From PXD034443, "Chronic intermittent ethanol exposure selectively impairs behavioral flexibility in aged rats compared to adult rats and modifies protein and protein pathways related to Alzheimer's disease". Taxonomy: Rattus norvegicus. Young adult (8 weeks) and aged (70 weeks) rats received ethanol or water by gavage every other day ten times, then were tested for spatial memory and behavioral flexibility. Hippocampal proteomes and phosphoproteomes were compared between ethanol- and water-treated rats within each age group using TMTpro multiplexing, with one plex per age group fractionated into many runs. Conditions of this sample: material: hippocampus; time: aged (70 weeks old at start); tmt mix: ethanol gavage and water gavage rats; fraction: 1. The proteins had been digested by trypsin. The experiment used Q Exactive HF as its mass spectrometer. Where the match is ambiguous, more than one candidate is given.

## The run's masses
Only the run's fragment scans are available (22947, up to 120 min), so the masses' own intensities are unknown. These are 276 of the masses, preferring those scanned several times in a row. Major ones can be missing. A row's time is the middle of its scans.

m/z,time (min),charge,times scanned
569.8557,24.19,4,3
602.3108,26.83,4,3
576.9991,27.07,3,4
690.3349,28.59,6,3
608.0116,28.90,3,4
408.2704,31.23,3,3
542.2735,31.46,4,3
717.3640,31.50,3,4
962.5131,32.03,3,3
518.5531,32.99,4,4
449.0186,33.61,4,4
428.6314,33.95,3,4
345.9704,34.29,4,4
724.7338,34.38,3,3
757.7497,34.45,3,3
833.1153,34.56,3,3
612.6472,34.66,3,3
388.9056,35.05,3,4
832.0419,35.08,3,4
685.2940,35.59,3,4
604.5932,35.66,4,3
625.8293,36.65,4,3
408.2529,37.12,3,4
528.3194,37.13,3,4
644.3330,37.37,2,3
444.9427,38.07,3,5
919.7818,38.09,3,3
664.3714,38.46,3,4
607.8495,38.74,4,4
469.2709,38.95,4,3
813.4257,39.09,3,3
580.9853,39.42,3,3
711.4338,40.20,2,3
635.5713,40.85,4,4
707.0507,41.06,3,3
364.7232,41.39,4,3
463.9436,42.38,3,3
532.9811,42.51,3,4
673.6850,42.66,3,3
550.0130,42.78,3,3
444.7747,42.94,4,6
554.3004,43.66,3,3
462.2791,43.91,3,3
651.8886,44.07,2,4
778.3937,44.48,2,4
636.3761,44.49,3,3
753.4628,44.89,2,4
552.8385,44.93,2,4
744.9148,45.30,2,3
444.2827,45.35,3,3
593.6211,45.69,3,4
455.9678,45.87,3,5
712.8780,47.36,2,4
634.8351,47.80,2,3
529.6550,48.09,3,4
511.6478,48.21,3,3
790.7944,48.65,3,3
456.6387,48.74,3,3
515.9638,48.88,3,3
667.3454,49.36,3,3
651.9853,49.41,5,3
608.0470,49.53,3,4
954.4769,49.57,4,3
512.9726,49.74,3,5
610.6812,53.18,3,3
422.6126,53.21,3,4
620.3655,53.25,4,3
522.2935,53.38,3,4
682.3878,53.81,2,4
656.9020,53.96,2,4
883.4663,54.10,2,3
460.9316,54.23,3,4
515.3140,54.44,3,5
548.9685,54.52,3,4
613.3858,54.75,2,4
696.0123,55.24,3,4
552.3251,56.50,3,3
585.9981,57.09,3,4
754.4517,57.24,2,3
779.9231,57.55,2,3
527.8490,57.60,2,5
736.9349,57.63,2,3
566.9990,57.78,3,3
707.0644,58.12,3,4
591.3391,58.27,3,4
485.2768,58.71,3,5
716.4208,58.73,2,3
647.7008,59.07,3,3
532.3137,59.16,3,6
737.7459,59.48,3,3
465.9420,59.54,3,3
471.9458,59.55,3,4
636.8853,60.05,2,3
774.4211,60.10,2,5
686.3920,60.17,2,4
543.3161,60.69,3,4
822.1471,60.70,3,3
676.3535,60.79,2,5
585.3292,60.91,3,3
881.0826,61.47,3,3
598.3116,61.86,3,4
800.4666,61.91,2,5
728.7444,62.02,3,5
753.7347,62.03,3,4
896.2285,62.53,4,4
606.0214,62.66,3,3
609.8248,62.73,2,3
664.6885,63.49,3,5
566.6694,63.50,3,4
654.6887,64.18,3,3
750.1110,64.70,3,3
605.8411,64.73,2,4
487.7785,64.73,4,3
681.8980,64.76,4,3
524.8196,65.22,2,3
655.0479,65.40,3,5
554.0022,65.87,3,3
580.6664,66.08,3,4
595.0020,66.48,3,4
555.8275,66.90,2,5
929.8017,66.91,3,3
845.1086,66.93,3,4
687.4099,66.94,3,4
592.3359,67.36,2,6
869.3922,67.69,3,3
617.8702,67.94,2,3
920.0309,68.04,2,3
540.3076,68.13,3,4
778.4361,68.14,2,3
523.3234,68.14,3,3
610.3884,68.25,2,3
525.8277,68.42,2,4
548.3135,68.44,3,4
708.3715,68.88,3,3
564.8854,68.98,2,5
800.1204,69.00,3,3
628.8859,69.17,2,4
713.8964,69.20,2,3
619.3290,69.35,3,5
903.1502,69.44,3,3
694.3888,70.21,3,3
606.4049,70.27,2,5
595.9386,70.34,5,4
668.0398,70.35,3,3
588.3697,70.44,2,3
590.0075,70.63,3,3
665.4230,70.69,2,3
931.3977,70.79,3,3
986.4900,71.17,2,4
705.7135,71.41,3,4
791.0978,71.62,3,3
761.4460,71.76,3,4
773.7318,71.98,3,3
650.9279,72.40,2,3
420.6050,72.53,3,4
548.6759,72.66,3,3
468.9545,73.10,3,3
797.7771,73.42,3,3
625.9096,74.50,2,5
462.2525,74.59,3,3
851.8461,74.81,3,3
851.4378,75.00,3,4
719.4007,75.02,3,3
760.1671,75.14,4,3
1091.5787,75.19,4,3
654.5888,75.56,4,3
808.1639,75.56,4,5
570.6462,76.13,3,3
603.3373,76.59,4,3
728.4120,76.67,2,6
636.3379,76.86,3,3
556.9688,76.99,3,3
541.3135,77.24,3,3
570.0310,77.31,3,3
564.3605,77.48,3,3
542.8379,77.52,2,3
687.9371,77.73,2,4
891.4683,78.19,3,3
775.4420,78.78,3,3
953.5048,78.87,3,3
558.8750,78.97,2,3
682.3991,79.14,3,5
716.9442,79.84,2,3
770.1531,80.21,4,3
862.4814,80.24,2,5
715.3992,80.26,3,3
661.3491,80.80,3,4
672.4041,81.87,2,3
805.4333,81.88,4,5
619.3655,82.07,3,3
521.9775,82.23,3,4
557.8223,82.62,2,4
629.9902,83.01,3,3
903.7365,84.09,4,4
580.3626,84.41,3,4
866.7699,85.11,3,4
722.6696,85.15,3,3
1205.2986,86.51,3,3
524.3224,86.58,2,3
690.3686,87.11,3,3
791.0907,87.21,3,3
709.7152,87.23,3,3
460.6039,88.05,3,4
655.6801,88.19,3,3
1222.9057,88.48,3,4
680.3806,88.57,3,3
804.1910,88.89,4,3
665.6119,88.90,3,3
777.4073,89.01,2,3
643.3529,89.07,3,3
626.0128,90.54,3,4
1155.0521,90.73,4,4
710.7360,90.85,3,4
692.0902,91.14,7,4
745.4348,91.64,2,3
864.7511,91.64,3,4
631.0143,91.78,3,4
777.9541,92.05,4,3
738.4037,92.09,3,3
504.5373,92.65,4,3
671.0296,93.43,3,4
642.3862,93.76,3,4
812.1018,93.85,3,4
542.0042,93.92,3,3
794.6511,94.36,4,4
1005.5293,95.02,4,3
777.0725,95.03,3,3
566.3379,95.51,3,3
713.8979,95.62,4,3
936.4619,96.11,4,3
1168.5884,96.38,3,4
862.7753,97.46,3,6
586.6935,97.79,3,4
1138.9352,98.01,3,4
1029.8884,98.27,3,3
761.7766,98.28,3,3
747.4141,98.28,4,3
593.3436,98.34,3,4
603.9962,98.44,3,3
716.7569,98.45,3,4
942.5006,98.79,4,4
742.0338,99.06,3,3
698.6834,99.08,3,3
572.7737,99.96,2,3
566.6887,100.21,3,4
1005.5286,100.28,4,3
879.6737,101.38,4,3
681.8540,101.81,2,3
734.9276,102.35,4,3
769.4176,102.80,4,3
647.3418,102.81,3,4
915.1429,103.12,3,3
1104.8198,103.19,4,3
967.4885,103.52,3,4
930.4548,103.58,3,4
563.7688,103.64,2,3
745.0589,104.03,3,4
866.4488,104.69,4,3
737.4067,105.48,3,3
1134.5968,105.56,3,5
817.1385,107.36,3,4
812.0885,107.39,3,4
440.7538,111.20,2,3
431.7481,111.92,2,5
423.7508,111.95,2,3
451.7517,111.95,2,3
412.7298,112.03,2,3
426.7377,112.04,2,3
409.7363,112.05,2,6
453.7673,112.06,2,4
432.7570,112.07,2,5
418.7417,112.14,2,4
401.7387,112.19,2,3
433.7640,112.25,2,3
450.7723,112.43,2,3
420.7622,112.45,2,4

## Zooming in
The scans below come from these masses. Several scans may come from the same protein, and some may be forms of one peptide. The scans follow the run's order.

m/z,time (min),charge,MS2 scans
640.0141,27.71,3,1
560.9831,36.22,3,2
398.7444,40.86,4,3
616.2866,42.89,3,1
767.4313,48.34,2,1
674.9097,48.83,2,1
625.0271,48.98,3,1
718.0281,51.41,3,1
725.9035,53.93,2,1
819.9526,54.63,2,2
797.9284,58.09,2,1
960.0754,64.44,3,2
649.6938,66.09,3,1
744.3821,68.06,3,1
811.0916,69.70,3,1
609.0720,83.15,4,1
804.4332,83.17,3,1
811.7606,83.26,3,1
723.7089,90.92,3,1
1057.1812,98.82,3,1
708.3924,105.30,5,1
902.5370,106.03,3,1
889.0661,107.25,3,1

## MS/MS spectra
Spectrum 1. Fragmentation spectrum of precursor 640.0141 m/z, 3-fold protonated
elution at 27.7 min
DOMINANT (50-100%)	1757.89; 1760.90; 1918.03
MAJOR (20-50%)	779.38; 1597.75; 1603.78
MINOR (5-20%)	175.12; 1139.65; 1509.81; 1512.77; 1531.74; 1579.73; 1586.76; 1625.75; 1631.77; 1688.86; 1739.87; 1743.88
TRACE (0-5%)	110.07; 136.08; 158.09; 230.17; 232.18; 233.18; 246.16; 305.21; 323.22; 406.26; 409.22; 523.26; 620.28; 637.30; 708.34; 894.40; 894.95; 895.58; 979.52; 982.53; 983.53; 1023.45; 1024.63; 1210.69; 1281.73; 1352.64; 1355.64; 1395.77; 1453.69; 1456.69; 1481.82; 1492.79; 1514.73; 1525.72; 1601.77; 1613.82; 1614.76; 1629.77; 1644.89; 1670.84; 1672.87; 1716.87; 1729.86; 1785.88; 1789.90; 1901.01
Matches:
  [TMTpro]-TGK[TMTpro]EDAANNYAR, 0.99
Protein: Tubulin alpha-1A chain (Tuba1a, P68370) (or a close relative)
Peaks accounted for: [(136.08, "Y immonium"), (158.09, "y1-NH3"), (175.12, "y1"), (246.16, "y2"), (305.21, "tag ion"), (406.26, "b1"), (409.22, "y3"), (523.26, "y4"), (620.28, "y5-NH3"), (637.30, "y5"), (708.34, "y6"), (779.38, "y7"), (895.58, "b3"), (1023.45, "y9"), (1024.63, "b4"), (1139.65, "b5"), (1210.69, "b6"), (1281.73, "b7"), (1395.77, "b8"), (1481.82, "a9"), (1492.79, "b9-NH3"), (1509.81, "b9"), (1512.77, "y11"), (1644.89, "a10"), (1672.87, "b10"), (1918.03, "p")]

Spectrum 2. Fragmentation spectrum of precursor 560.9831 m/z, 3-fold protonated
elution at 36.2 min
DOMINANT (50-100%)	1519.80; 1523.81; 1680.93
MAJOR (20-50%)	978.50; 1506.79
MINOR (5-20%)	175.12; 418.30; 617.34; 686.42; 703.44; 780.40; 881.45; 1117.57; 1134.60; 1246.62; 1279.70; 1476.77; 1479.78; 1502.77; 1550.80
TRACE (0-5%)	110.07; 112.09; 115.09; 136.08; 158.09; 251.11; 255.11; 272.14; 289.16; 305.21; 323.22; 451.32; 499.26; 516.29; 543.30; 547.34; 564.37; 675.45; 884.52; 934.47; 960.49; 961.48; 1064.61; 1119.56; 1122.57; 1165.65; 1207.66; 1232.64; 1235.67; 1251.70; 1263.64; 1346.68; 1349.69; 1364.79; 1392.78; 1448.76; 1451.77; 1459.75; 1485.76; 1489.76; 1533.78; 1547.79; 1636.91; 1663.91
Matches:
  [TMTpro]-IERPTYTNLNR, 0.99
Protein: Tubulin alpha-1A chain (Tuba1a, P68370) (or a close relative)
Peaks accounted for: [(112.09, "R-NH3 immonium"), (136.08, "Y immonium"), (158.09, "y1-NH3"), (175.12, "y1"), (272.14, "y2-NH3"), (289.16, "y2"), (305.21, "tag ion"), (418.30, "b1"), (499.26, "y4-NH3"), (516.29, "y4"), (547.34, "b2"), (617.34, "y5"), (675.45, "a3"), (686.42, "b3-NH3"), (703.44, "b3"), (780.40, "y6"), (881.45, "y7"), (884.52, "b5-NH3"), (960.49, "y8-H2O"), (961.48, "y8-NH3"), (978.50, "y8"), (1064.61, "b6"), (1117.57, "y9-NH3"), (1134.60, "y9"), (1165.65, "b7"), (1246.62, "y10-NH3"), (1251.70, "a8"), (1263.64, "y10"), (1279.70, "b8"), (1364.79, "a9"), (1392.78, "b9"), (1680.93, "p")]

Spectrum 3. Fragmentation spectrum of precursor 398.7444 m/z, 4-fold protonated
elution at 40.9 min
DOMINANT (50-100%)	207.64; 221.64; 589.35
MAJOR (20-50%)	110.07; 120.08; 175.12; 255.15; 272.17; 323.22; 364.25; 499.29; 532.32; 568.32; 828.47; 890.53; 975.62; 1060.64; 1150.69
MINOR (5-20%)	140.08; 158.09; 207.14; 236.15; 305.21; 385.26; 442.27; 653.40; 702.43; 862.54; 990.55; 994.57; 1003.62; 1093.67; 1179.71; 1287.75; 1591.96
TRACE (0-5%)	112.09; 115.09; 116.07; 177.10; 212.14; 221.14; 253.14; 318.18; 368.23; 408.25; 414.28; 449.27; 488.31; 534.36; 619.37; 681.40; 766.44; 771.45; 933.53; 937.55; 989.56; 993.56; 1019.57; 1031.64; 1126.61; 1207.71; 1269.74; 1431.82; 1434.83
Matches:
  [TMTpro]-HDAK[TMTpro]LFPR, 0.70
  [TMTpro]-HDAK[TMTpro]FLPR, 0.25
Protein: RCG43289 (rCG_43289, A6IVQ7), if the peptide is right
Fragments explained for the first candidate: [(110.07, "H immonium"), (112.09, "R-NH3 immonium"), (120.08, "F immonium"), (158.09, "y1-NH3"), (175.12, "y1"), (221.64, "b1^2+"), (255.15, "y2-NH3"), (272.17, "y2"), (305.21, "tag ion"), (414.28, "a1"), (442.27, "b1"), (532.32, "y4"), (619.37, "int DAK[TMTpro]"), (1060.64, "b4"), (1150.69, "y7"), (1591.96, "p")]

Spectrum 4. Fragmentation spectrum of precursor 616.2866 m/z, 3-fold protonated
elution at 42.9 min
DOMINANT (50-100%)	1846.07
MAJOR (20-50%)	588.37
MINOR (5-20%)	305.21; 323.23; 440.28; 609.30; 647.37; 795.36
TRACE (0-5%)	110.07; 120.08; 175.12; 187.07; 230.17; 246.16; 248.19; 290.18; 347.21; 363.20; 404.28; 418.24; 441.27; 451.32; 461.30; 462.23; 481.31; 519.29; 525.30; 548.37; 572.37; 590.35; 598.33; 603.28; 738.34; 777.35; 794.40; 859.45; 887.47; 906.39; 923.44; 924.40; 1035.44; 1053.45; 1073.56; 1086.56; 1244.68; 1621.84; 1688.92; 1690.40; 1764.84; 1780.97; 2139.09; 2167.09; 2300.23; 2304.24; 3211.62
Matches:
  [TMTpro]-VGEGM[Oxidation]EEGEFSEAR, 0.99
Protein: Tubulin alpha-1A chain (Tuba1a, P68370) (or a close relative)
Peaks accounted for: [(120.08, "F immonium"), (175.12, "y1"), (246.16, "y2"), (305.21, "tag ion"), (404.28, "b1"), (461.30, "b2"), (462.23, "y4"), (590.35, "b3"), (609.30, "y5"), (647.37, "b4"), (738.34, "y6"), (777.35, "y7-H2O"), (794.40, "b5"), (795.36, "y7"), (859.45, "b6-CH4SO"), (906.39, "y8-H2O"), (923.44, "b6"), (924.40, "y8"), (1035.44, "y9-H2O"), (1053.45, "y9")]

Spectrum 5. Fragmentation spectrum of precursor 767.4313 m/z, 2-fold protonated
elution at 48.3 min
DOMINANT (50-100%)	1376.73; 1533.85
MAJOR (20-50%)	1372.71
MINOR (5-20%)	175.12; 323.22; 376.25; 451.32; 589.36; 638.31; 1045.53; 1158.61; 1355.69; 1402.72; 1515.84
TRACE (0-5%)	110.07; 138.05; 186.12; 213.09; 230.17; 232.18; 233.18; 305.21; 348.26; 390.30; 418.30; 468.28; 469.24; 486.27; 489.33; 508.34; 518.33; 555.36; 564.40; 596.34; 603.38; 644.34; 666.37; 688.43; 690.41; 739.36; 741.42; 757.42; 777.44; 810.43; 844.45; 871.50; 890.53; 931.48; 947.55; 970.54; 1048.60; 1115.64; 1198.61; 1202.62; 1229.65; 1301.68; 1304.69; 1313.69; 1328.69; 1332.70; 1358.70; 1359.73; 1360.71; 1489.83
Matches:
  [TMTpro]-AINSSLGTPVDR, 0.99
Protein: AarF domain containing kinase 5 (Adck5, G3V9I7)
Peaks accounted for: [(175.12, "y1"), (305.21, "tag ion"), (348.26, "a1"), (376.25, "b1"), (469.24, "y4-NH3"), (486.27, "y4"), (489.33, "b2"), (603.38, "b3"), (644.34, "y6"), (690.41, "b4"), (757.42, "y7"), (777.44, "b5"), (844.45, "y8"), (890.53, "b6"), (931.48, "y9"), (947.55, "b7"), (1045.53, "y10"), (1048.60, "b8"), (1158.61, "y11"), (1533.85, "p")]

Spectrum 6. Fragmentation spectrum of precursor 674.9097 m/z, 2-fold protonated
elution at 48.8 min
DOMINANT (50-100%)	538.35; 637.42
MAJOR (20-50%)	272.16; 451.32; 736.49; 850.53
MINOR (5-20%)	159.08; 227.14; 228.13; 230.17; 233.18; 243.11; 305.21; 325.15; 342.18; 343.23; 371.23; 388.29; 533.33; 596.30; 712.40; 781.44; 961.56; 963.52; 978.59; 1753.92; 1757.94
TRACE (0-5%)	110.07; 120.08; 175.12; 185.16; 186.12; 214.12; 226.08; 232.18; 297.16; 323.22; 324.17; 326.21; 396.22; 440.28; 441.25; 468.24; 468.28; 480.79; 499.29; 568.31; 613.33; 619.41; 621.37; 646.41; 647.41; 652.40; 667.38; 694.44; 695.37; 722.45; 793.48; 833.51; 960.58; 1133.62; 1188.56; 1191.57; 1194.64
Matches:
  TGLVQNVVSK[TMTpro], 0.99
Protein: Solute carrier family 22 member 23 (Slc22a23, Q9QZG1)
Peaks accounted for: [(159.08, "b2"), (186.12, "int NV-CO"), (214.12, "int NV"), (228.13, "int VQ"), (243.11, "int QN"), (272.16, "b3"), (305.21, "tag ion"), (342.18, "int VQN"), (343.23, "a4"), (371.23, "b4"), (441.25, "int VQNV"), (451.32, "y1"), (480.79, "y6-H2O^2+"), (499.29, "b5"), (538.35, "y2"), (596.30, "b6-NH3"), (613.33, "b6"), (619.41, "y3-H2O"), (637.42, "y3"), (695.37, "b7-NH3"), (712.40, "b7"), (736.49, "y4"), (833.51, "y5-NH3"), (850.53, "y5"), (960.58, "y6-H2O"), (961.56, "y6-NH3"), (978.59, "y6")]

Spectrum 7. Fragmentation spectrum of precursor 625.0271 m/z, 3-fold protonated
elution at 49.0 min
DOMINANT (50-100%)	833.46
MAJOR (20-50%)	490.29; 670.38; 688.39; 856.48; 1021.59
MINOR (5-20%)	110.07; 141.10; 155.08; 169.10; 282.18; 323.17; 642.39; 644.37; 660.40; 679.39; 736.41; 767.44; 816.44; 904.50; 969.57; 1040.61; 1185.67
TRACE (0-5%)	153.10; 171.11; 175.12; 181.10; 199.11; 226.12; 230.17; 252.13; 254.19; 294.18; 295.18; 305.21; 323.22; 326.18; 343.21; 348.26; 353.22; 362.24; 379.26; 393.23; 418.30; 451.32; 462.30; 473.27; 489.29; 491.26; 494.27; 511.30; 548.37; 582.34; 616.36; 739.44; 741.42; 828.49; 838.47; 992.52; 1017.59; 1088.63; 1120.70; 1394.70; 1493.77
Matches:
  [TMTpro]-GQPTPALAPGPAPAPAR, 0.99
Protein: DnaJ homolog subfamily B member 6 (Dnajb6, Q6AYU3)
Peaks accounted for: [(141.10, "int PA-CO"), (155.08, "int PG"), (169.10, "int PA"), (171.11, "int PT-CO"), (175.12, "y1"), (181.10, "int PT-H2O"), (199.11, "int PT"), (226.12, "int QP"), (252.13, "int PGP"), (282.18, "int PAL"), (305.21, "tag ion"), (323.17, "int APGP"), (326.18, "y3-NH3"), (343.21, "y3"), (353.22, "int PALA"), (362.24, "b1"), (462.30, "a2"), (473.27, "b2-NH3"), (490.29, "b2"), (491.26, "int PGPAPA"), (494.27, "y5-NH3"), (511.30, "y5"), (582.34, "y6"), (660.40, "a4"), (670.38, "b4-H2O"), (679.39, "y7"), (688.39, "b4"), (736.41, "y8"), (767.44, "b5-H2O"), (816.44, "y9-NH3"), (828.49, "a6"), (833.46, "y9"), (838.47, "b6-H2O"), (856.48, "b6"), (904.50, "y10"), (969.57, "b7"), (1017.59, "y11"), (1040.61, "b8"), (1088.63, "y12"), (1185.67, "y13")]

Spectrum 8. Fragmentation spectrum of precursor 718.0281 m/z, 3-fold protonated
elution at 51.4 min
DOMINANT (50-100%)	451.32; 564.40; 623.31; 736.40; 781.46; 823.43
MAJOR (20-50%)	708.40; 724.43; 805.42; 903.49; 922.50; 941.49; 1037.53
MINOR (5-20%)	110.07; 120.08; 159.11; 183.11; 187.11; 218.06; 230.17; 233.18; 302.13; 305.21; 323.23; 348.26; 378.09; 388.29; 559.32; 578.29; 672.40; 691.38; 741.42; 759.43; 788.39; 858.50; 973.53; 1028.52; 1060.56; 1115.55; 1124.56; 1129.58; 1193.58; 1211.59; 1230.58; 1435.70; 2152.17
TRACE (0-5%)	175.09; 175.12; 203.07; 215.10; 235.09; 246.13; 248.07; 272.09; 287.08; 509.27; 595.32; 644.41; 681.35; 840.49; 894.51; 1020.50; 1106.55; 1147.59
Matches:
  [TMTpro]-M[Oxidation]GNISVDSSC[Carbamidomethyl]GC[Carbamidomethyl]LK[TMTpro], 0.99
Protein: Family with sequence similarity 185, member A (Fam185a, A0A8I6A565)
Peaks accounted for: [(159.11, "int SV-CO"), (187.11, "int SV"), (203.07, "int DS"), (215.10, "int VD"), (218.06, "int C[Carbamidomethyl]G"), (248.07, "int SC[Carbamidomethyl]"), (302.13, "int SVD"), (305.21, "tag ion"), (378.09, "int C[Carbamidomethyl]GC[Carbamidomethyl]"), (451.32, "y1"), (509.27, "b2"), (559.32, "b3-CH4SO"), (564.40, "y2"), (595.32, "a3"), (623.31, "b3"), (672.40, "b4-CH4SO"), (708.40, "a4"), (724.43, "y3"), (736.40, "b4"), (759.43, "b5-CH4SO"), (781.46, "y4"), (805.42, "b5-H2O"), (823.43, "b5"), (858.50, "b6-CH4SO"), (894.51, "a6"), (922.50, "b6"), (941.49, "y5"), (973.53, "b7-CH4SO"), (1020.50, "b7-NH3"), (1028.52, "y6"), (1037.53, "b7"), (1060.56, "b8-CH4SO"), (1106.55, "b8-H2O"), (1115.55, "y7"), (1124.56, "b8"), (1147.59, "b9-CH4SO"), (1193.58, "b9-H2O"), (1211.59, "b9"), (1230.58, "y8")]

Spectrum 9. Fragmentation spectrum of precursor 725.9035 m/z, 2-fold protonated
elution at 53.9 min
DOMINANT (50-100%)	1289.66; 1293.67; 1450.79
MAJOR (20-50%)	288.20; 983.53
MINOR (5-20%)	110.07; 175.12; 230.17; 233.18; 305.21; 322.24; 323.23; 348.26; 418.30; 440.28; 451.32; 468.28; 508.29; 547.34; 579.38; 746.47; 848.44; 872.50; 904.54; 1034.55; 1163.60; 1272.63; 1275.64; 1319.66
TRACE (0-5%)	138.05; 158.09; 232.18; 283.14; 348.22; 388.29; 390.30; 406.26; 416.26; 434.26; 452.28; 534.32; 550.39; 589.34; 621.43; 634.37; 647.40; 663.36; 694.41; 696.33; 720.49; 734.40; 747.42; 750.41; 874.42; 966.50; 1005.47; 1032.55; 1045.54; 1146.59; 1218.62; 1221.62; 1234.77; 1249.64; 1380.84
Matches:
  [TMTpro]-TQLVC[Carbamidomethyl]ELQR, 0.65
  [TMTpro]-TQLVC[Carbamidomethyl]EQLR, 0.20
Protein: Polyamine-transporting ATPase 13A2 (Atp13a2, F1MAA4), if the peptide is right
Fragments explained for the first candidate: [(158.09, "y1-NH3"), (175.12, "y1"), (305.21, "tag ion"), (406.26, "b1"), (416.26, "y3"), (534.32, "b2"), (647.40, "b3"), (746.47, "b4"), (1045.54, "y8"), (1450.79, "p")]

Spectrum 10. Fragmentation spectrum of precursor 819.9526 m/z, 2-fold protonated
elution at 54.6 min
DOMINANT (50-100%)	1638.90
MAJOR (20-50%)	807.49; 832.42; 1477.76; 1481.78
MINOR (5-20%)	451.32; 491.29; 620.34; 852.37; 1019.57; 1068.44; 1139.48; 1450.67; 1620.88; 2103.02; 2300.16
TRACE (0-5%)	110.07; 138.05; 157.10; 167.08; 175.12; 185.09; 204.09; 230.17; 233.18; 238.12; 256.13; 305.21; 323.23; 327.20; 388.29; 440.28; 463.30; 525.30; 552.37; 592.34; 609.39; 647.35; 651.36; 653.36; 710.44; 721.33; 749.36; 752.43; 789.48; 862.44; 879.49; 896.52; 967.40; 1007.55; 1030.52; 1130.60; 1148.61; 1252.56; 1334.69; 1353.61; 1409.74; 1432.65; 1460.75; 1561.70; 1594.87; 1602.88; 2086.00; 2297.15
Matches:
  [TMTpro]-WEPDPTGTK[TMTpro], 0.99
Protein: Amyloid beta precursor like protein 2 (Aplp2, P15943)
Peaks accounted for: [(238.12, "int PTG-H2O"), (256.13, "int PTG"), (305.21, "tag ion"), (451.32, "y1"), (463.30, "a1"), (491.29, "b1"), (552.37, "y2"), (592.34, "a2"), (609.39, "y3"), (620.34, "b2"), (710.44, "y4"), (789.48, "y5-H2O"), (807.49, "y5"), (832.42, "b4"), (1019.57, "y7"), (1030.52, "b6"), (1130.60, "y8-H2O"), (1148.61, "y8"), (1638.90, "p")]

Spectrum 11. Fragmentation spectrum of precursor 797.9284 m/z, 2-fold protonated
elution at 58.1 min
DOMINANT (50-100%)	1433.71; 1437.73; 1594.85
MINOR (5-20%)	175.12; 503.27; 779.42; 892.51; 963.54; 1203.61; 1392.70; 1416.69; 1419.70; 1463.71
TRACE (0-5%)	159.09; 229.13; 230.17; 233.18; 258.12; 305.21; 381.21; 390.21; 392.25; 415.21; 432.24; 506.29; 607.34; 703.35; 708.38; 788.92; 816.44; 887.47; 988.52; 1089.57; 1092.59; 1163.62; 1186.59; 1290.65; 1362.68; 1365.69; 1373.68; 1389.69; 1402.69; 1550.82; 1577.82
Matches:
  [TMTpro]-SNTTAIAEAWAR, 0.99
Protein: Tubulin alpha-1A chain (Tuba1a, P68370) (or a close relative)
Peaks accounted for: [(159.09, "W immonium"), (175.12, "y1"), (229.13, "y2-NH3"), (305.21, "tag ion"), (392.25, "b1"), (415.21, "y3-NH3"), (432.24, "y3"), (503.27, "y4"), (506.29, "b2"), (607.34, "b3"), (703.35, "y6"), (708.38, "b4"), (779.42, "b5"), (788.92, "p-H2O^2+"), (816.44, "y7"), (887.47, "y8"), (892.51, "b6"), (963.54, "b7"), (988.52, "y9"), (1089.57, "y10"), (1092.59, "b8"), (1163.62, "b9"), (1186.59, "y11-NH3"), (1203.61, "y11"), (1594.85, "p")]

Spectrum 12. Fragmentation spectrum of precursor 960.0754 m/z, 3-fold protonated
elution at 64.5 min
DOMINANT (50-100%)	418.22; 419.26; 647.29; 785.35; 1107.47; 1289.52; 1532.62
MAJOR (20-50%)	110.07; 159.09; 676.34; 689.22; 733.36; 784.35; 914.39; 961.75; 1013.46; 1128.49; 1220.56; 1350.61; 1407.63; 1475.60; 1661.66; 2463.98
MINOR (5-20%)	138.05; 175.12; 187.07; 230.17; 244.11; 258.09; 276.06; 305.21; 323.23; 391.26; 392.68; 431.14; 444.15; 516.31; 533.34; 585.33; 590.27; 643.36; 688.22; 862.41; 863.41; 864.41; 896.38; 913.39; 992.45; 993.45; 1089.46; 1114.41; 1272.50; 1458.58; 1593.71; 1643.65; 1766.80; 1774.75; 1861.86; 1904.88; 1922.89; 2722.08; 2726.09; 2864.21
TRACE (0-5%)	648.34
Matches:
  [TMTpro]-NPC[Carbamidomethyl]GEEDLEGWC[Carbamidomethyl]DVEHGGDGWR, 0.99
Protein: F-box protein 2 (Fbxo2, A0A8I6A9Y7)
Peaks accounted for: [(110.07, "H immonium"), (159.09, "W immonium"), (175.12, "y1"), (187.07, "int GE"), (244.11, "int GW"), (258.09, "int PC[Carbamidomethyl]"), (276.06, "int C[Carbamidomethyl]D"), (305.21, "tag ion"), (391.26, "a1"), (392.68, "y7^2+"), (418.22, "y3"), (419.26, "b1"), (431.14, "int GEED"), (444.15, "int PC[Carbamidomethyl]GE"), (516.31, "b2"), (590.27, "y5"), (647.29, "y6"), (648.34, "a3"), (676.34, "b3"), (688.22, "int PC[Carbamidomethyl]GEED"), (733.36, "b4"), (784.35, "y7"), (862.41, "b5"), (913.39, "y8"), (1089.46, "b7-NH3")]

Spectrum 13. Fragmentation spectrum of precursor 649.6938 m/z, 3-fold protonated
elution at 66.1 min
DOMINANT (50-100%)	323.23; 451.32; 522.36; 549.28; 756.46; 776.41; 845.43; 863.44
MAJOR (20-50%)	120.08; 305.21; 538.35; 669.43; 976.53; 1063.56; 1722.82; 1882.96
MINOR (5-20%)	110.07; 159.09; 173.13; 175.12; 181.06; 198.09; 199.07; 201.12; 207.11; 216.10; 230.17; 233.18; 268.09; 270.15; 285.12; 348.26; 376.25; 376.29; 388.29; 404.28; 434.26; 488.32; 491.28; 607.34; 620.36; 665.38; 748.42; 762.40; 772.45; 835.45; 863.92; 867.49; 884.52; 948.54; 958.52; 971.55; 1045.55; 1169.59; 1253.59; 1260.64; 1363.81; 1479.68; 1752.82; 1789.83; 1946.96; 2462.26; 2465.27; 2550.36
Matches:
  [TMTpro]-EDVQSLSQSFAK[TMTpro], 0.99
Protein: Cholesterol transporter ABCA5 (Abca5, Q8CF82)
Peaks accounted for: [(120.08, "F immonium"), (173.13, "int SL-CO"), (198.09, "int QS-H2O"), (201.12, "int SL"), (216.10, "int QS"), (305.21, "tag ion"), (434.26, "b1"), (451.32, "y1"), (522.36, "y2"), (549.28, "b2"), (620.36, "a3"), (669.43, "y3"), (748.42, "a4"), (756.46, "y4"), (776.41, "b4"), (835.45, "a5"), (845.43, "b5-H2O"), (863.44, "b5"), (867.49, "y5-NH3"), (884.52, "y5"), (948.54, "a6"), (958.52, "b6-H2O"), (971.55, "y6"), (976.53, "b6"), (1045.55, "b7-H2O"), (1063.56, "b7"), (1260.64, "b9-H2O")]

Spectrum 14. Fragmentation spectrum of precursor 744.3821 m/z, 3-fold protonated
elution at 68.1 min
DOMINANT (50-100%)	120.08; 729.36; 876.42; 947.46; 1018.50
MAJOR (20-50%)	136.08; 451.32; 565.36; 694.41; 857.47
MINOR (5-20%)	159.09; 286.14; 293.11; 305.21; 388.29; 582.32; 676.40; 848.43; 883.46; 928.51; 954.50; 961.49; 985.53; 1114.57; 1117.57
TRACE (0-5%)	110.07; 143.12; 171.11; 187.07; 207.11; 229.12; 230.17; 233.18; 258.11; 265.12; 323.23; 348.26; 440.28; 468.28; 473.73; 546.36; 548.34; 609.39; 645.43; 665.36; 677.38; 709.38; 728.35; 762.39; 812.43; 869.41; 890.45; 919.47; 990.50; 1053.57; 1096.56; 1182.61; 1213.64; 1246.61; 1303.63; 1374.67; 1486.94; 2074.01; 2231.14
Matches:
  [TMTpro]-YGGM[Oxidation]FAAVEGAYENK[TMTpro], 0.99
Protein: Dihydropyrimidinase-related protein 1 (Crmp1, A0A8I6A2Y7)
Peaks accounted for: [(120.08, "F immonium"), (136.08, "Y immonium"), (143.12, "int AV-CO"), (171.11, "int AV"), (187.07, "int EG"), (229.12, "int VE"), (258.11, "int EGA"), (265.12, "int YE-CO"), (286.14, "int VEG"), (293.11, "int YE"), (305.21, "tag ion"), (440.28, "a1"), (451.32, "y1"), (468.28, "b1"), (548.34, "y2-NH3"), (565.36, "y2"), (582.32, "b3"), (665.36, "b4-CH4SO"), (676.40, "y3-H2O"), (677.38, "y3-NH3"), (694.41, "y3"), (729.36, "b4"), (812.43, "b5-CH4SO"), (848.43, "a5"), (857.47, "y4"), (876.42, "b5"), (883.46, "b6-CH4SO"), (919.47, "a6"), (928.51, "y5"), (947.46, "b6"), (954.50, "b7-CH4SO"), (985.53, "y6"), (990.50, "a7"), (1018.50, "b7"), (1053.57, "b8-CH4SO"), (1096.56, "y7-H2O"), (1114.57, "y7"), (1117.57, "b8"), (1182.61, "b9-CH4SO"), (1213.64, "y8"), (1246.61, "b9"), (1303.63, "b10"), (1374.67, "b11"), (2231.14, "p")]

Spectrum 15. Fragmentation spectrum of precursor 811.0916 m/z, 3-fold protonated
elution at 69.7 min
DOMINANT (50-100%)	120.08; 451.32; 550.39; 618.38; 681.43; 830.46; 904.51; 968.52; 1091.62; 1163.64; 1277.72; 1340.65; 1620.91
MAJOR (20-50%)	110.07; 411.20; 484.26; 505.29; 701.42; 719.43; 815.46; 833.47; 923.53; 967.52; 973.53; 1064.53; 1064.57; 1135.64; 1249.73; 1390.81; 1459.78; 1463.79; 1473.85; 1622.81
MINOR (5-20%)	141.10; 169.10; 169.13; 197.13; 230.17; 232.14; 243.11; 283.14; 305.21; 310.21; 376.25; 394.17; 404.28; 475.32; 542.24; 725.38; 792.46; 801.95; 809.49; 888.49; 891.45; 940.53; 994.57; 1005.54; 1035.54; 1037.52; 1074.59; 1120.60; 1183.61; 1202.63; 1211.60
Matches:
  [TMTpro]-AEITNAC[Carbamidomethyl]FEPANQMVK[TMTpro], 0.99
Protein: Tubulin alpha-1A chain (Tuba1a, P68370) (or a close relative)
Peaks accounted for: [(120.08, "F immonium"), (141.10, "int PA-CO"), (169.10, "int PA"), (243.11, "int NQ"), (283.14, "int PAN"), (305.21, "tag ion"), (376.25, "b1"), (411.20, "int PANQ"), (451.32, "y1"), (505.29, "b2"), (542.24, "int PANQM"), (550.39, "y2"), (618.38, "b3"), (681.43, "y3"), (701.42, "b4-H2O"), (719.43, "b4"), (792.46, "y4-NH3"), (809.49, "y4"), (815.46, "b5-H2O"), (833.47, "b5"), (904.51, "b6"), (923.53, "y5"), (994.57, "y6"), (1064.53, "b7"), (1074.59, "y7-NH3"), (1091.62, "y7"), (1183.61, "a8"), (1211.60, "b8"), (1340.65, "b9")]

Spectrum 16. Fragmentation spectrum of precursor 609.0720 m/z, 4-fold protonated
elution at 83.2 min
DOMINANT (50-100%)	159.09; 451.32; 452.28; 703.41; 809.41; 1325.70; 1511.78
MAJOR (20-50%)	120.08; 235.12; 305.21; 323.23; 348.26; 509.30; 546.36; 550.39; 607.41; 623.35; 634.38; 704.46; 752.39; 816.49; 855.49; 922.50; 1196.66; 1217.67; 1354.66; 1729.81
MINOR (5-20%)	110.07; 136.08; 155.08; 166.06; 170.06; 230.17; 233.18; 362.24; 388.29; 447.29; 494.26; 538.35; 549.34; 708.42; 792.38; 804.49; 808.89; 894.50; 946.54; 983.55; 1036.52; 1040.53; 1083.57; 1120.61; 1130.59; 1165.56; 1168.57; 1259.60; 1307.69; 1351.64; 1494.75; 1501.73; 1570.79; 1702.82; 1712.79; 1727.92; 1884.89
Matches:
  [TMTpro]-GFNEGLWEIENNPGVK[TMTpro] plus a sodium ion in place of a proton (+21.982 Da), site not determined, 0.90
Protein: Hepatoma-derived growth factor-related protein 3 (Hdgfl3, Q923W4)
Peaks accounted for: [(120.08, "F immonium"), (155.08, "int PG"), (159.09, "W immonium"), (305.21, "tag ion"), (362.24, "b1"), (451.32, "y1"), (509.30, "b2"), (550.39, "y2"), (607.41, "y3"), (623.35, "b3"), (704.46, "y4"), (752.39, "b4"), (792.38, "b5-NH3"), (809.41, "b5"), (894.50, "a6"), (922.50, "b6"), (1036.52, "y15^2+"), (1083.57, "y7"), (1196.66, "y8"), (1307.69, "y9-H2O"), (1325.70, "y9"), (1494.75, "y10-NH3"), (1501.73, "b10"), (1511.78, "y10"), (1712.79, "b12-NH3"), (1729.81, "b12")]

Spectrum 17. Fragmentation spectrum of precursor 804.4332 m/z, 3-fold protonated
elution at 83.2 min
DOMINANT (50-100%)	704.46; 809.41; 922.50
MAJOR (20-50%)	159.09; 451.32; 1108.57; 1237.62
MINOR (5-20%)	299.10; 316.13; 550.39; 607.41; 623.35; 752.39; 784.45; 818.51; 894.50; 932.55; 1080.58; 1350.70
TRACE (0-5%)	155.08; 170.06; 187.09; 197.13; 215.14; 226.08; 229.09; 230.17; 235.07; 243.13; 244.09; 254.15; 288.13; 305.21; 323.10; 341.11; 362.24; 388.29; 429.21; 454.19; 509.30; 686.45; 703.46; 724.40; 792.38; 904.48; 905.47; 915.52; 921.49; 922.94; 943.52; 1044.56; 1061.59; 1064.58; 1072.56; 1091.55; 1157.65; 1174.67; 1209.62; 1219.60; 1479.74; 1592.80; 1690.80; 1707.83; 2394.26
Compared with scan 16, the neutral mass is about 21.98 Da lighter. The peaks in common include that scan's b3, b4, b5, b6, y1, y2, y3 and y4. Moved by the same mass: scan 16's b10 to 1479.74, b12 to 1707.83, y7 to 1061.59, y8 to 1174.67.
Matches:
  [TMTpro]-GFNEGLWEIENNPGVK[TMTpro], 0.99
Protein: Hepatoma-derived growth factor-related protein 3 (Hdgfl3, Q923W4)
Peaks accounted for: [(155.08, "int PG"), (159.09, "W immonium"), (215.14, "int EI-CO"), (226.08, "int NE-H2O"), (229.09, "int NN"), (243.13, "int EI"), (244.09, "int NE"), (254.15, "int PGV"), (288.13, "int WE-CO"), (305.21, "tag ion"), (316.13, "int WE"), (362.24, "b1"), (429.21, "int LWE"), (451.32, "y1"), (509.30, "b2"), (550.39, "y2"), (607.41, "y3"), (623.35, "b3"), (686.45, "y4-H2O"), (704.46, "y4"), (724.40, "a4"), (752.39, "b4"), (792.38, "b5-NH3"), (809.41, "b5"), (818.51, "y5"), (894.50, "a6"), (904.48, "b6-H2O"), (905.47, "b6-NH3"), (915.52, "y6-NH3"), (922.50, "b6"), (932.55, "y6"), (1044.56, "y7-NH3"), (1061.59, "y7"), (1080.58, "a7"), (1091.55, "b7-NH3"), (1108.57, "b7"), (1157.65, "y8-NH3"), (1174.67, "y8"), (1209.62, "a8"), (1219.60, "b8-H2O"), (1237.62, "b8"), (1350.70, "b9"), (1479.74, "b10"), (1690.80, "b12-NH3"), (1707.83, "b12")]

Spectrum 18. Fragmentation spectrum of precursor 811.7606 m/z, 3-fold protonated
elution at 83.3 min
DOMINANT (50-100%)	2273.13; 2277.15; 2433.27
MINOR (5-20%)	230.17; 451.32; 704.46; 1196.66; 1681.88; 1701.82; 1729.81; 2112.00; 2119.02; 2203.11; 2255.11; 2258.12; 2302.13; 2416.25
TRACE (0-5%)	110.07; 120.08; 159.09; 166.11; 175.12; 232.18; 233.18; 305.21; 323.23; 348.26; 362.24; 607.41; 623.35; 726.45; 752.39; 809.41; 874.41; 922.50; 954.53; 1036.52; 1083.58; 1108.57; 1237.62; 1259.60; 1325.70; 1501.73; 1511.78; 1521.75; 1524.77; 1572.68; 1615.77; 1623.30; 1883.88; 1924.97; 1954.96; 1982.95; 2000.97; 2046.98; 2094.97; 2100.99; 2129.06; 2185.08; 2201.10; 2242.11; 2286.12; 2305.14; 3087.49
Same neutral mass as scan 16, in a different charge state and at about the same time. Recurring here: scan 16's y1, y3, y4, y7, y8, y9, y10 and y15^2+.
Matches:
  [TMTpro]-GFNEGLWEIENNPGVK[TMTpro] and a sodium ion in place of a proton (+21.982 Da), position not fixed by the fragments, 0.90
Protein: Hepatoma-derived growth factor-related protein 3 (Hdgfl3, Q923W4)
Peaks accounted for: [(120.08, "F immonium"), (159.09, "W immonium"), (305.21, "tag ion"), (362.24, "b1"), (451.32, "y1"), (607.41, "y3"), (623.35, "b3"), (704.46, "y4"), (752.39, "b4"), (809.41, "b5"), (922.50, "b6"), (1036.52, "y15^2+"), (1083.58, "y7"), (1108.57, "b7"), (1196.66, "y8"), (1237.62, "b8"), (1325.70, "y9"), (1501.73, "b10"), (1511.78, "y10"), (1615.77, "b11"), (1681.88, "y12"), (1701.82, "a12"), (1729.81, "b12"), (1883.88, "b14"), (1924.97, "y14"), (1954.96, "a15"), (1982.95, "b15"), (2433.27, "p")]

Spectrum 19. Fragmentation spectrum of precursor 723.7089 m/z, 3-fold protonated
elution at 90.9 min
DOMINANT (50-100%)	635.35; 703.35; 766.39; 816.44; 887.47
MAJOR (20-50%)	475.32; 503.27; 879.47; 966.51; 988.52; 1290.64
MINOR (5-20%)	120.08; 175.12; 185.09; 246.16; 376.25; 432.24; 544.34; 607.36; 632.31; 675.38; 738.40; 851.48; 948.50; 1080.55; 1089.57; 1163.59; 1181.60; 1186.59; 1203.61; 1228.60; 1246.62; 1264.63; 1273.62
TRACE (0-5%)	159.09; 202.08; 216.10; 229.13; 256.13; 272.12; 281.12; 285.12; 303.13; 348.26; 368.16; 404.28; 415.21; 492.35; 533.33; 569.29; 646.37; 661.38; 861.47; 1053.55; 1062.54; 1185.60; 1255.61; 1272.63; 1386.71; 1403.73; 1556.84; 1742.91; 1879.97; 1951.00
Relative to scan 11, the neutral mass is about 574.26 Da heavier. Recurring here: that scan's y3, y4, y6, y7, y8, y9, y10 and y11. Shifted by that mass: scan 11's b1 to 966.51 (b6 here), b2 to 1080.55 (b7 here), b3 to 1181.60 (b8 here).
Matches:
  [TMTpro]-AVC[Carbamidomethyl]MLSNTTAIAEAWAR, 0.99
Protein: Tubulin alpha-1A chain (Tuba1a, P68370) (or a close relative)
Peaks accounted for: [(159.09, "W immonium"), (175.12, "y1"), (202.08, "int SN"), (216.10, "int NT"), (229.13, "y2-NH3"), (246.16, "y2"), (272.12, "int AEA"), (285.12, "int SNT-H2O"), (303.13, "int SNT"), (348.26, "a1"), (376.25, "b1"), (415.21, "y3-NH3"), (432.24, "y3"), (475.32, "b2"), (503.27, "y4"), (607.36, "a3"), (632.31, "y5"), (635.35, "b3"), (703.35, "y6"), (738.40, "a4"), (766.39, "b4"), (816.44, "y7"), (851.48, "a5"), (861.47, "b5-H2O"), (879.47, "b5"), (887.47, "y8"), (948.50, "b6-H2O"), (966.51, "b6"), (988.52, "y9"), (1062.54, "b7-H2O"), (1080.55, "b7"), (1089.57, "y10"), (1163.59, "b8-H2O"), (1181.60, "b8"), (1185.60, "y11-H2O"), (1186.59, "y11-NH3"), (1203.61, "y11"), (1264.63, "b9-H2O"), (1272.63, "y12-H2O"), (1273.62, "y12-NH3"), (1290.64, "y12"), (1386.71, "y13-NH3"), (1403.73, "y13")]

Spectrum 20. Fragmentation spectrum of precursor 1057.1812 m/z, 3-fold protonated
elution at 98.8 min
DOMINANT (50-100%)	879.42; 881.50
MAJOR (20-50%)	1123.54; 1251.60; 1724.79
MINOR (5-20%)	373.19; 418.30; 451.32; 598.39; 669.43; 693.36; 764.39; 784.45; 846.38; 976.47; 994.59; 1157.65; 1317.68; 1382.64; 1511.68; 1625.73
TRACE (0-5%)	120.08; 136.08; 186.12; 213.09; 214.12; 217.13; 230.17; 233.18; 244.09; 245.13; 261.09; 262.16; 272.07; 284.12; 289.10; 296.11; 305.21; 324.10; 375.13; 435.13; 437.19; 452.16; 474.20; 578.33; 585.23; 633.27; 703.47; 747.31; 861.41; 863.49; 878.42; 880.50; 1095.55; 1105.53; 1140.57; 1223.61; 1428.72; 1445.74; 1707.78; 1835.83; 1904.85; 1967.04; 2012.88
Matches:
  [TMTpro]-IC[Carbamidomethyl]DADPFQMENVQC[Carbamidomethyl]YLPDAFK[TMTpro], 0.99
Protein: Adhesion G protein-coupled receptor L1 (Adgrl1, O88917)
Peaks accounted for: [(120.08, "F immonium"), (136.08, "Y immonium"), (186.12, "int NV-CO"), (213.09, "int DP"), (214.12, "int NV"), (217.13, "int PF-CO"), (244.09, "int EN"), (245.13, "int PF"), (261.09, "int ME"), (284.12, "int ADP"), (289.10, "int QC[Carbamidomethyl]"), (296.11, "int C[Carbamidomethyl]Y-CO"), (305.21, "tag ion"), (324.10, "int C[Carbamidomethyl]Y"), (373.19, "int PFQ"), (375.13, "int MEN"), (418.30, "b1"), (437.19, "int C[Carbamidomethyl]YL"), (451.32, "y1"), (452.16, "int QC[Carbamidomethyl]Y"), (474.20, "int MENV"), (578.33, "b2"), (598.39, "y2"), (633.27, "int PFQME"), (669.43, "y3"), (693.36, "b3"), (747.31, "int PFQMEN"), (764.39, "b4"), (784.45, "y4"), (861.41, "b5-H2O"), (863.49, "y5-H2O"), (879.42, "b5"), (881.50, "y5"), (976.47, "b6"), (994.59, "y6"), (1095.55, "a7"), (1105.53, "b7-H2O"), (1123.54, "b7"), (1157.65, "y7"), (1223.61, "a8"), (1251.60, "b8"), (1317.68, "y8"), (1382.64, "b9"), (1428.72, "y9-NH3"), (1445.74, "y9"), (1511.68, "b10"), (1625.73, "b11"), (1707.78, "b12-NH3"), (1724.79, "b12"), (1835.83, "b13-NH3"), (2012.88, "b14")]

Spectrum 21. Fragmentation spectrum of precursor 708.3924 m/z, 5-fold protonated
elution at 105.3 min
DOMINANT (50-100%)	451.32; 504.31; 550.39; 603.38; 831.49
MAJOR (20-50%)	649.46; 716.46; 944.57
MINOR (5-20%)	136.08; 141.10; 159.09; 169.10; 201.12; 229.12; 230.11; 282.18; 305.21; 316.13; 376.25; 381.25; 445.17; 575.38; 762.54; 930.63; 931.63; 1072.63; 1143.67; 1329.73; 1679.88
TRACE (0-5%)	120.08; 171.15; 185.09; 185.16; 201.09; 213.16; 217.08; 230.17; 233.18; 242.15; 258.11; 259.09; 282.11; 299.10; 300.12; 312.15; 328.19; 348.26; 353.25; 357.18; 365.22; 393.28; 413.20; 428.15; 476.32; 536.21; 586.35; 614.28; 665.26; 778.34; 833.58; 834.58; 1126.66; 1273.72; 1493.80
Matches:
  [TMTpro]-AQVIDLQAEGYWEELLDTTQPAIVVK[TMTpro], 0.99
Protein: F-box protein 2 (Fbxo2, A0A8I6A9Y7)
Peaks accounted for: [(136.08, "Y immonium"), (141.10, "int PA-CO"), (159.09, "W immonium"), (169.10, "int PA"), (185.16, "int VI-CO"), (201.09, "int AE"), (201.12, "int ID-CO"), (213.16, "int VI"), (217.08, "int DT"), (229.12, "int ID"), (230.11, "int TQ"), (242.15, "int LQ"), (258.11, "int AEG"), (259.09, "int EE"), (282.18, "int PAI"), (305.21, "tag ion"), (316.13, "int WE"), (328.19, "int VID"), (348.26, "a1"), (357.18, "int DLQ"), (376.25, "b1"), (381.25, "int PAIV"), (445.17, "int WEE"), (451.32, "y1"), (476.32, "a2"), (504.31, "b2"), (536.21, "int EGYW"), (550.39, "y2"), (575.38, "a3"), (586.35, "b3-NH3"), (603.38, "b3"), (649.46, "y3"), (716.46, "b4"), (762.54, "y4"), (831.49, "b5"), (833.58, "y5"), (930.63, "y6"), (944.57, "b6"), (1072.63, "b7"), (1143.67, "b8"), (1329.73, "b10")]

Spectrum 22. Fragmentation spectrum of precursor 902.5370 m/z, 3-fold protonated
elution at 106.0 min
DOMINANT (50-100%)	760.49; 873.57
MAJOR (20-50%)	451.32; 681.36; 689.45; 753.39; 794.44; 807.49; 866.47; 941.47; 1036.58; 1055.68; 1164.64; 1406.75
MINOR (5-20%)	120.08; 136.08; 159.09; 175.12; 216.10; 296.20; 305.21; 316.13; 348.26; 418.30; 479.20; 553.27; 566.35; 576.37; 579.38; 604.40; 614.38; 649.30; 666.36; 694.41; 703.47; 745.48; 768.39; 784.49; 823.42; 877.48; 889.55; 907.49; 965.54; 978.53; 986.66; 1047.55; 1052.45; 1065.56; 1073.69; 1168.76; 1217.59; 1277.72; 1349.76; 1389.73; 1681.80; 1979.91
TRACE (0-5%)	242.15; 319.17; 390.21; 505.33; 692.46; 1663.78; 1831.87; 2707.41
Matches:
  [TMTpro]-LSALALLSLLPSDNSVIQDK[TMTpro], 0.99
Protein: Importin N-terminal domain-containing protein (Ipo11, A0ABK0LEZ4)
Peaks accounted for: [(242.15, "int IQ"), (305.21, "tag ion"), (418.30, "b1"), (451.32, "y1"), (505.33, "b2"), (566.35, "y2"), (576.37, "b3"), (689.45, "b4"), (694.41, "y3"), (760.49, "b5"), (807.49, "y4"), (873.57, "b6"), (986.66, "b7"), (1055.68, "b8-H2O"), (1073.69, "b8"), (1168.76, "b9-H2O"), (1389.73, "y10-NH3"), (1406.75, "y10")]

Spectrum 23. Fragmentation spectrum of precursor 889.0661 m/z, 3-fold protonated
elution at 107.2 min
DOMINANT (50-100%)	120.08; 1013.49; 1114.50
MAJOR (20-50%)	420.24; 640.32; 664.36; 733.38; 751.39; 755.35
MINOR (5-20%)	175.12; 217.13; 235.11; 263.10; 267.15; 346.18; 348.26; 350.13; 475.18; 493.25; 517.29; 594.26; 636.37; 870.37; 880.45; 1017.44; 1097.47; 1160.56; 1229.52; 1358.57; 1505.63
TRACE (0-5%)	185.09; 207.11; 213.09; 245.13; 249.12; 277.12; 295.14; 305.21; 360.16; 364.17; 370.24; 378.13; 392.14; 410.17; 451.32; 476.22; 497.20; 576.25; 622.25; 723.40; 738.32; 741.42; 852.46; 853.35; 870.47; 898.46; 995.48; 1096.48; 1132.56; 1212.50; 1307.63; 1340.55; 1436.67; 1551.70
Matches:
  [TMTpro]-DPFSFDFFEDPFDDFFGNR, 0.99
Protein: DnaJ homolog subfamily B member 6 (Dnajb6, Q6AYU3)
Peaks accounted for: [(120.08, "F immonium"), (175.12, "y1"), (185.09, "int DP-CO"), (207.11, "int FS-CO"), (213.09, "int DP"), (217.13, "int PF-CO"), (235.11, "int FS"), (245.13, "int PF"), (249.12, "int FE-CO"), (263.10, "int FD"), (267.15, "int FF-CO"), (277.12, "int FE"), (295.14, "int FF"), (305.21, "tag ion"), (346.18, "y3"), (350.13, "int SFD"), (360.16, "int DPF"), (378.13, "int FDD"), (392.14, "int FED"), (410.17, "int FDF"), (420.24, "b1"), (475.18, "int DPFD"), (476.22, "y4-NH3"), (493.25, "y4"), (497.20, "int FSFD"), (517.29, "b2"), (594.26, "int PFSFD"), (622.25, "int PFDDF"), (636.37, "a3"), (640.32, "y5"), (664.36, "b3"), (723.40, "a4"), (733.38, "b4-H2O"), (738.32, "y6-NH3"), (751.39, "b4"), (755.35, "y6"), (853.35, "y7-NH3"), (870.37, "y7"), (870.47, "a5"), (880.45, "b5-H2O"), (898.46, "b5"), (995.48, "b6-H2O"), (1013.49, "b6"), (1017.44, "y8"), (1096.48, "y9-H2O"), (1097.47, "y9-NH3"), (1114.50, "y9"), (1132.56, "a7"), (1160.56, "b7"), (1212.50, "y10-NH3"), (1229.52, "y10"), (1307.63, "b8"), (1340.55, "y11-H2O"), (1358.57, "y11"), (1436.67, "b9"), (1505.63, "y12"), (1551.70, "b10")]

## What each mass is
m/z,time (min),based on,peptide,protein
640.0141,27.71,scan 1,[TMTpro]-TGK[TMTpro]EDAANNYAR,Tuba1a (or a close relative)
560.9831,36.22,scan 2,[TMTpro]-IERPTYTNLNR,Tuba1a (or a close relative)
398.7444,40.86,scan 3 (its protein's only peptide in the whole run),[TMTpro]-HDAK[TMTpro]LFPR (uncertain),"RCG43289 (A6IVQ7), if the peptide is right (rests on one peptide)"
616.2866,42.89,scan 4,[TMTpro]-VGEGM[Oxidation]EEGEFSEAR,Tuba1a (or a close relative)
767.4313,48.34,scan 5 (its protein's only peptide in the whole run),[TMTpro]-AINSSLGTPVDR,Adck5 (rests on one peptide)
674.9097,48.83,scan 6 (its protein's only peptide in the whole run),TGLVQNVVSK[TMTpro],Slc22a23 (rests on one peptide)
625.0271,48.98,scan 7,[TMTpro]-GQPTPALAPGPAPAPAR,Dnajb6
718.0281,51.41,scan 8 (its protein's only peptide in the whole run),[TMTpro]-M[Oxidation]GNISVDSSC[Carbamidomethyl]GC[Carbamidomethyl]LK[TMTpro],Fam185a (rests on one peptide)
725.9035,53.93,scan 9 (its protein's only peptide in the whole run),[TMTpro]-TQLVC[Carbamidomethyl]ELQR (uncertain),"Atp13a2, if the peptide is right (rests on one peptide)"
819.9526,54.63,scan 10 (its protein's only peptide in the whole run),[TMTpro]-WEPDPTGTK[TMTpro],Aplp2 (rests on one peptide)
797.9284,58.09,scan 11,[TMTpro]-SNTTAIAEAWAR,Tuba1a (or a close relative)
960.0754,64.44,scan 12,[TMTpro]-NPC[Carbamidomethyl]GEEDLEGWC[Carbamidomethyl]DVEHGGDGWR,Fbxo2
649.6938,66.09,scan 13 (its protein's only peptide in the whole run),[TMTpro]-EDVQSLSQSFAK[TMTpro],Abca5 (rests on one peptide)
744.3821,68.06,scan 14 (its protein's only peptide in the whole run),[TMTpro]-YGGM[Oxidation]FAAVEGAYENK[TMTpro],Crmp1 (rests on one peptide)
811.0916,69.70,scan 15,[TMTpro]-AEITNAC[Carbamidomethyl]FEPANQMVK[TMTpro],Tuba1a (or a close relative)
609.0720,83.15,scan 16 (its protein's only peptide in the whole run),[TMTpro]-GFNEGLWEIENNPGVK[TMTpro] + a sodium ion in place of a proton (+21.982 Da) (site open),Hdgfl3 (rests on one peptide)
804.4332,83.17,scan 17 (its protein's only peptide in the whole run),[TMTpro]-GFNEGLWEIENNPGVK[TMTpro],Hdgfl3 (rests on one peptide)
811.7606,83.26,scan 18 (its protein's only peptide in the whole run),[TMTpro]-GFNEGLWEIENNPGVK[TMTpro] + a sodium ion in place of a proton (+21.982 Da) (site open),Hdgfl3 (rests on one peptide)
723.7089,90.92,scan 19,[TMTpro]-AVC[Carbamidomethyl]MLSNTTAIAEAWAR,Tuba1a (or a close relative)
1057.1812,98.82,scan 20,[TMTpro]-IC[Carbamidomethyl]DADPFQMENVQC[Carbamidomethyl]YLPDAFK[TMTpro],Adgrl1
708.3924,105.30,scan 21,[TMTpro]-AQVIDLQAEGYWEELLDTTQPAIVVK[TMTpro],Fbxo2
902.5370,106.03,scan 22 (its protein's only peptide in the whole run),[TMTpro]-LSALALLSLLPSDNSVIQDK[TMTpro],Ipo11 (rests on one peptide)
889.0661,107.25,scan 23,[TMTpro]-DPFSFDFFEDPFDDFFGNR,Dnajb6

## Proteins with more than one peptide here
- Scans 1, 2, 4, 11, 15 and 19: 6 peptides of Tubulin alpha-1A chain (Tuba1a, P68370). These scans cover residues 94-105, 219-229, 289-304, 374-390 and 409-422 of its 451 residues. Each could also come from a close relative.
- Scans 7 and 23: 2 peptides of DnaJ homolog subfamily B member 6 (Dnajb6, Q6AYU3). These scans cover residues 109-127 and 247-263 of its 357 residues.
- Scans 12 and 21: 2 peptides of F-box protein 2 (Fbxo2, A0A8I6A9Y7). These scans cover residues 226-247 and 279-304 of its 393 residues.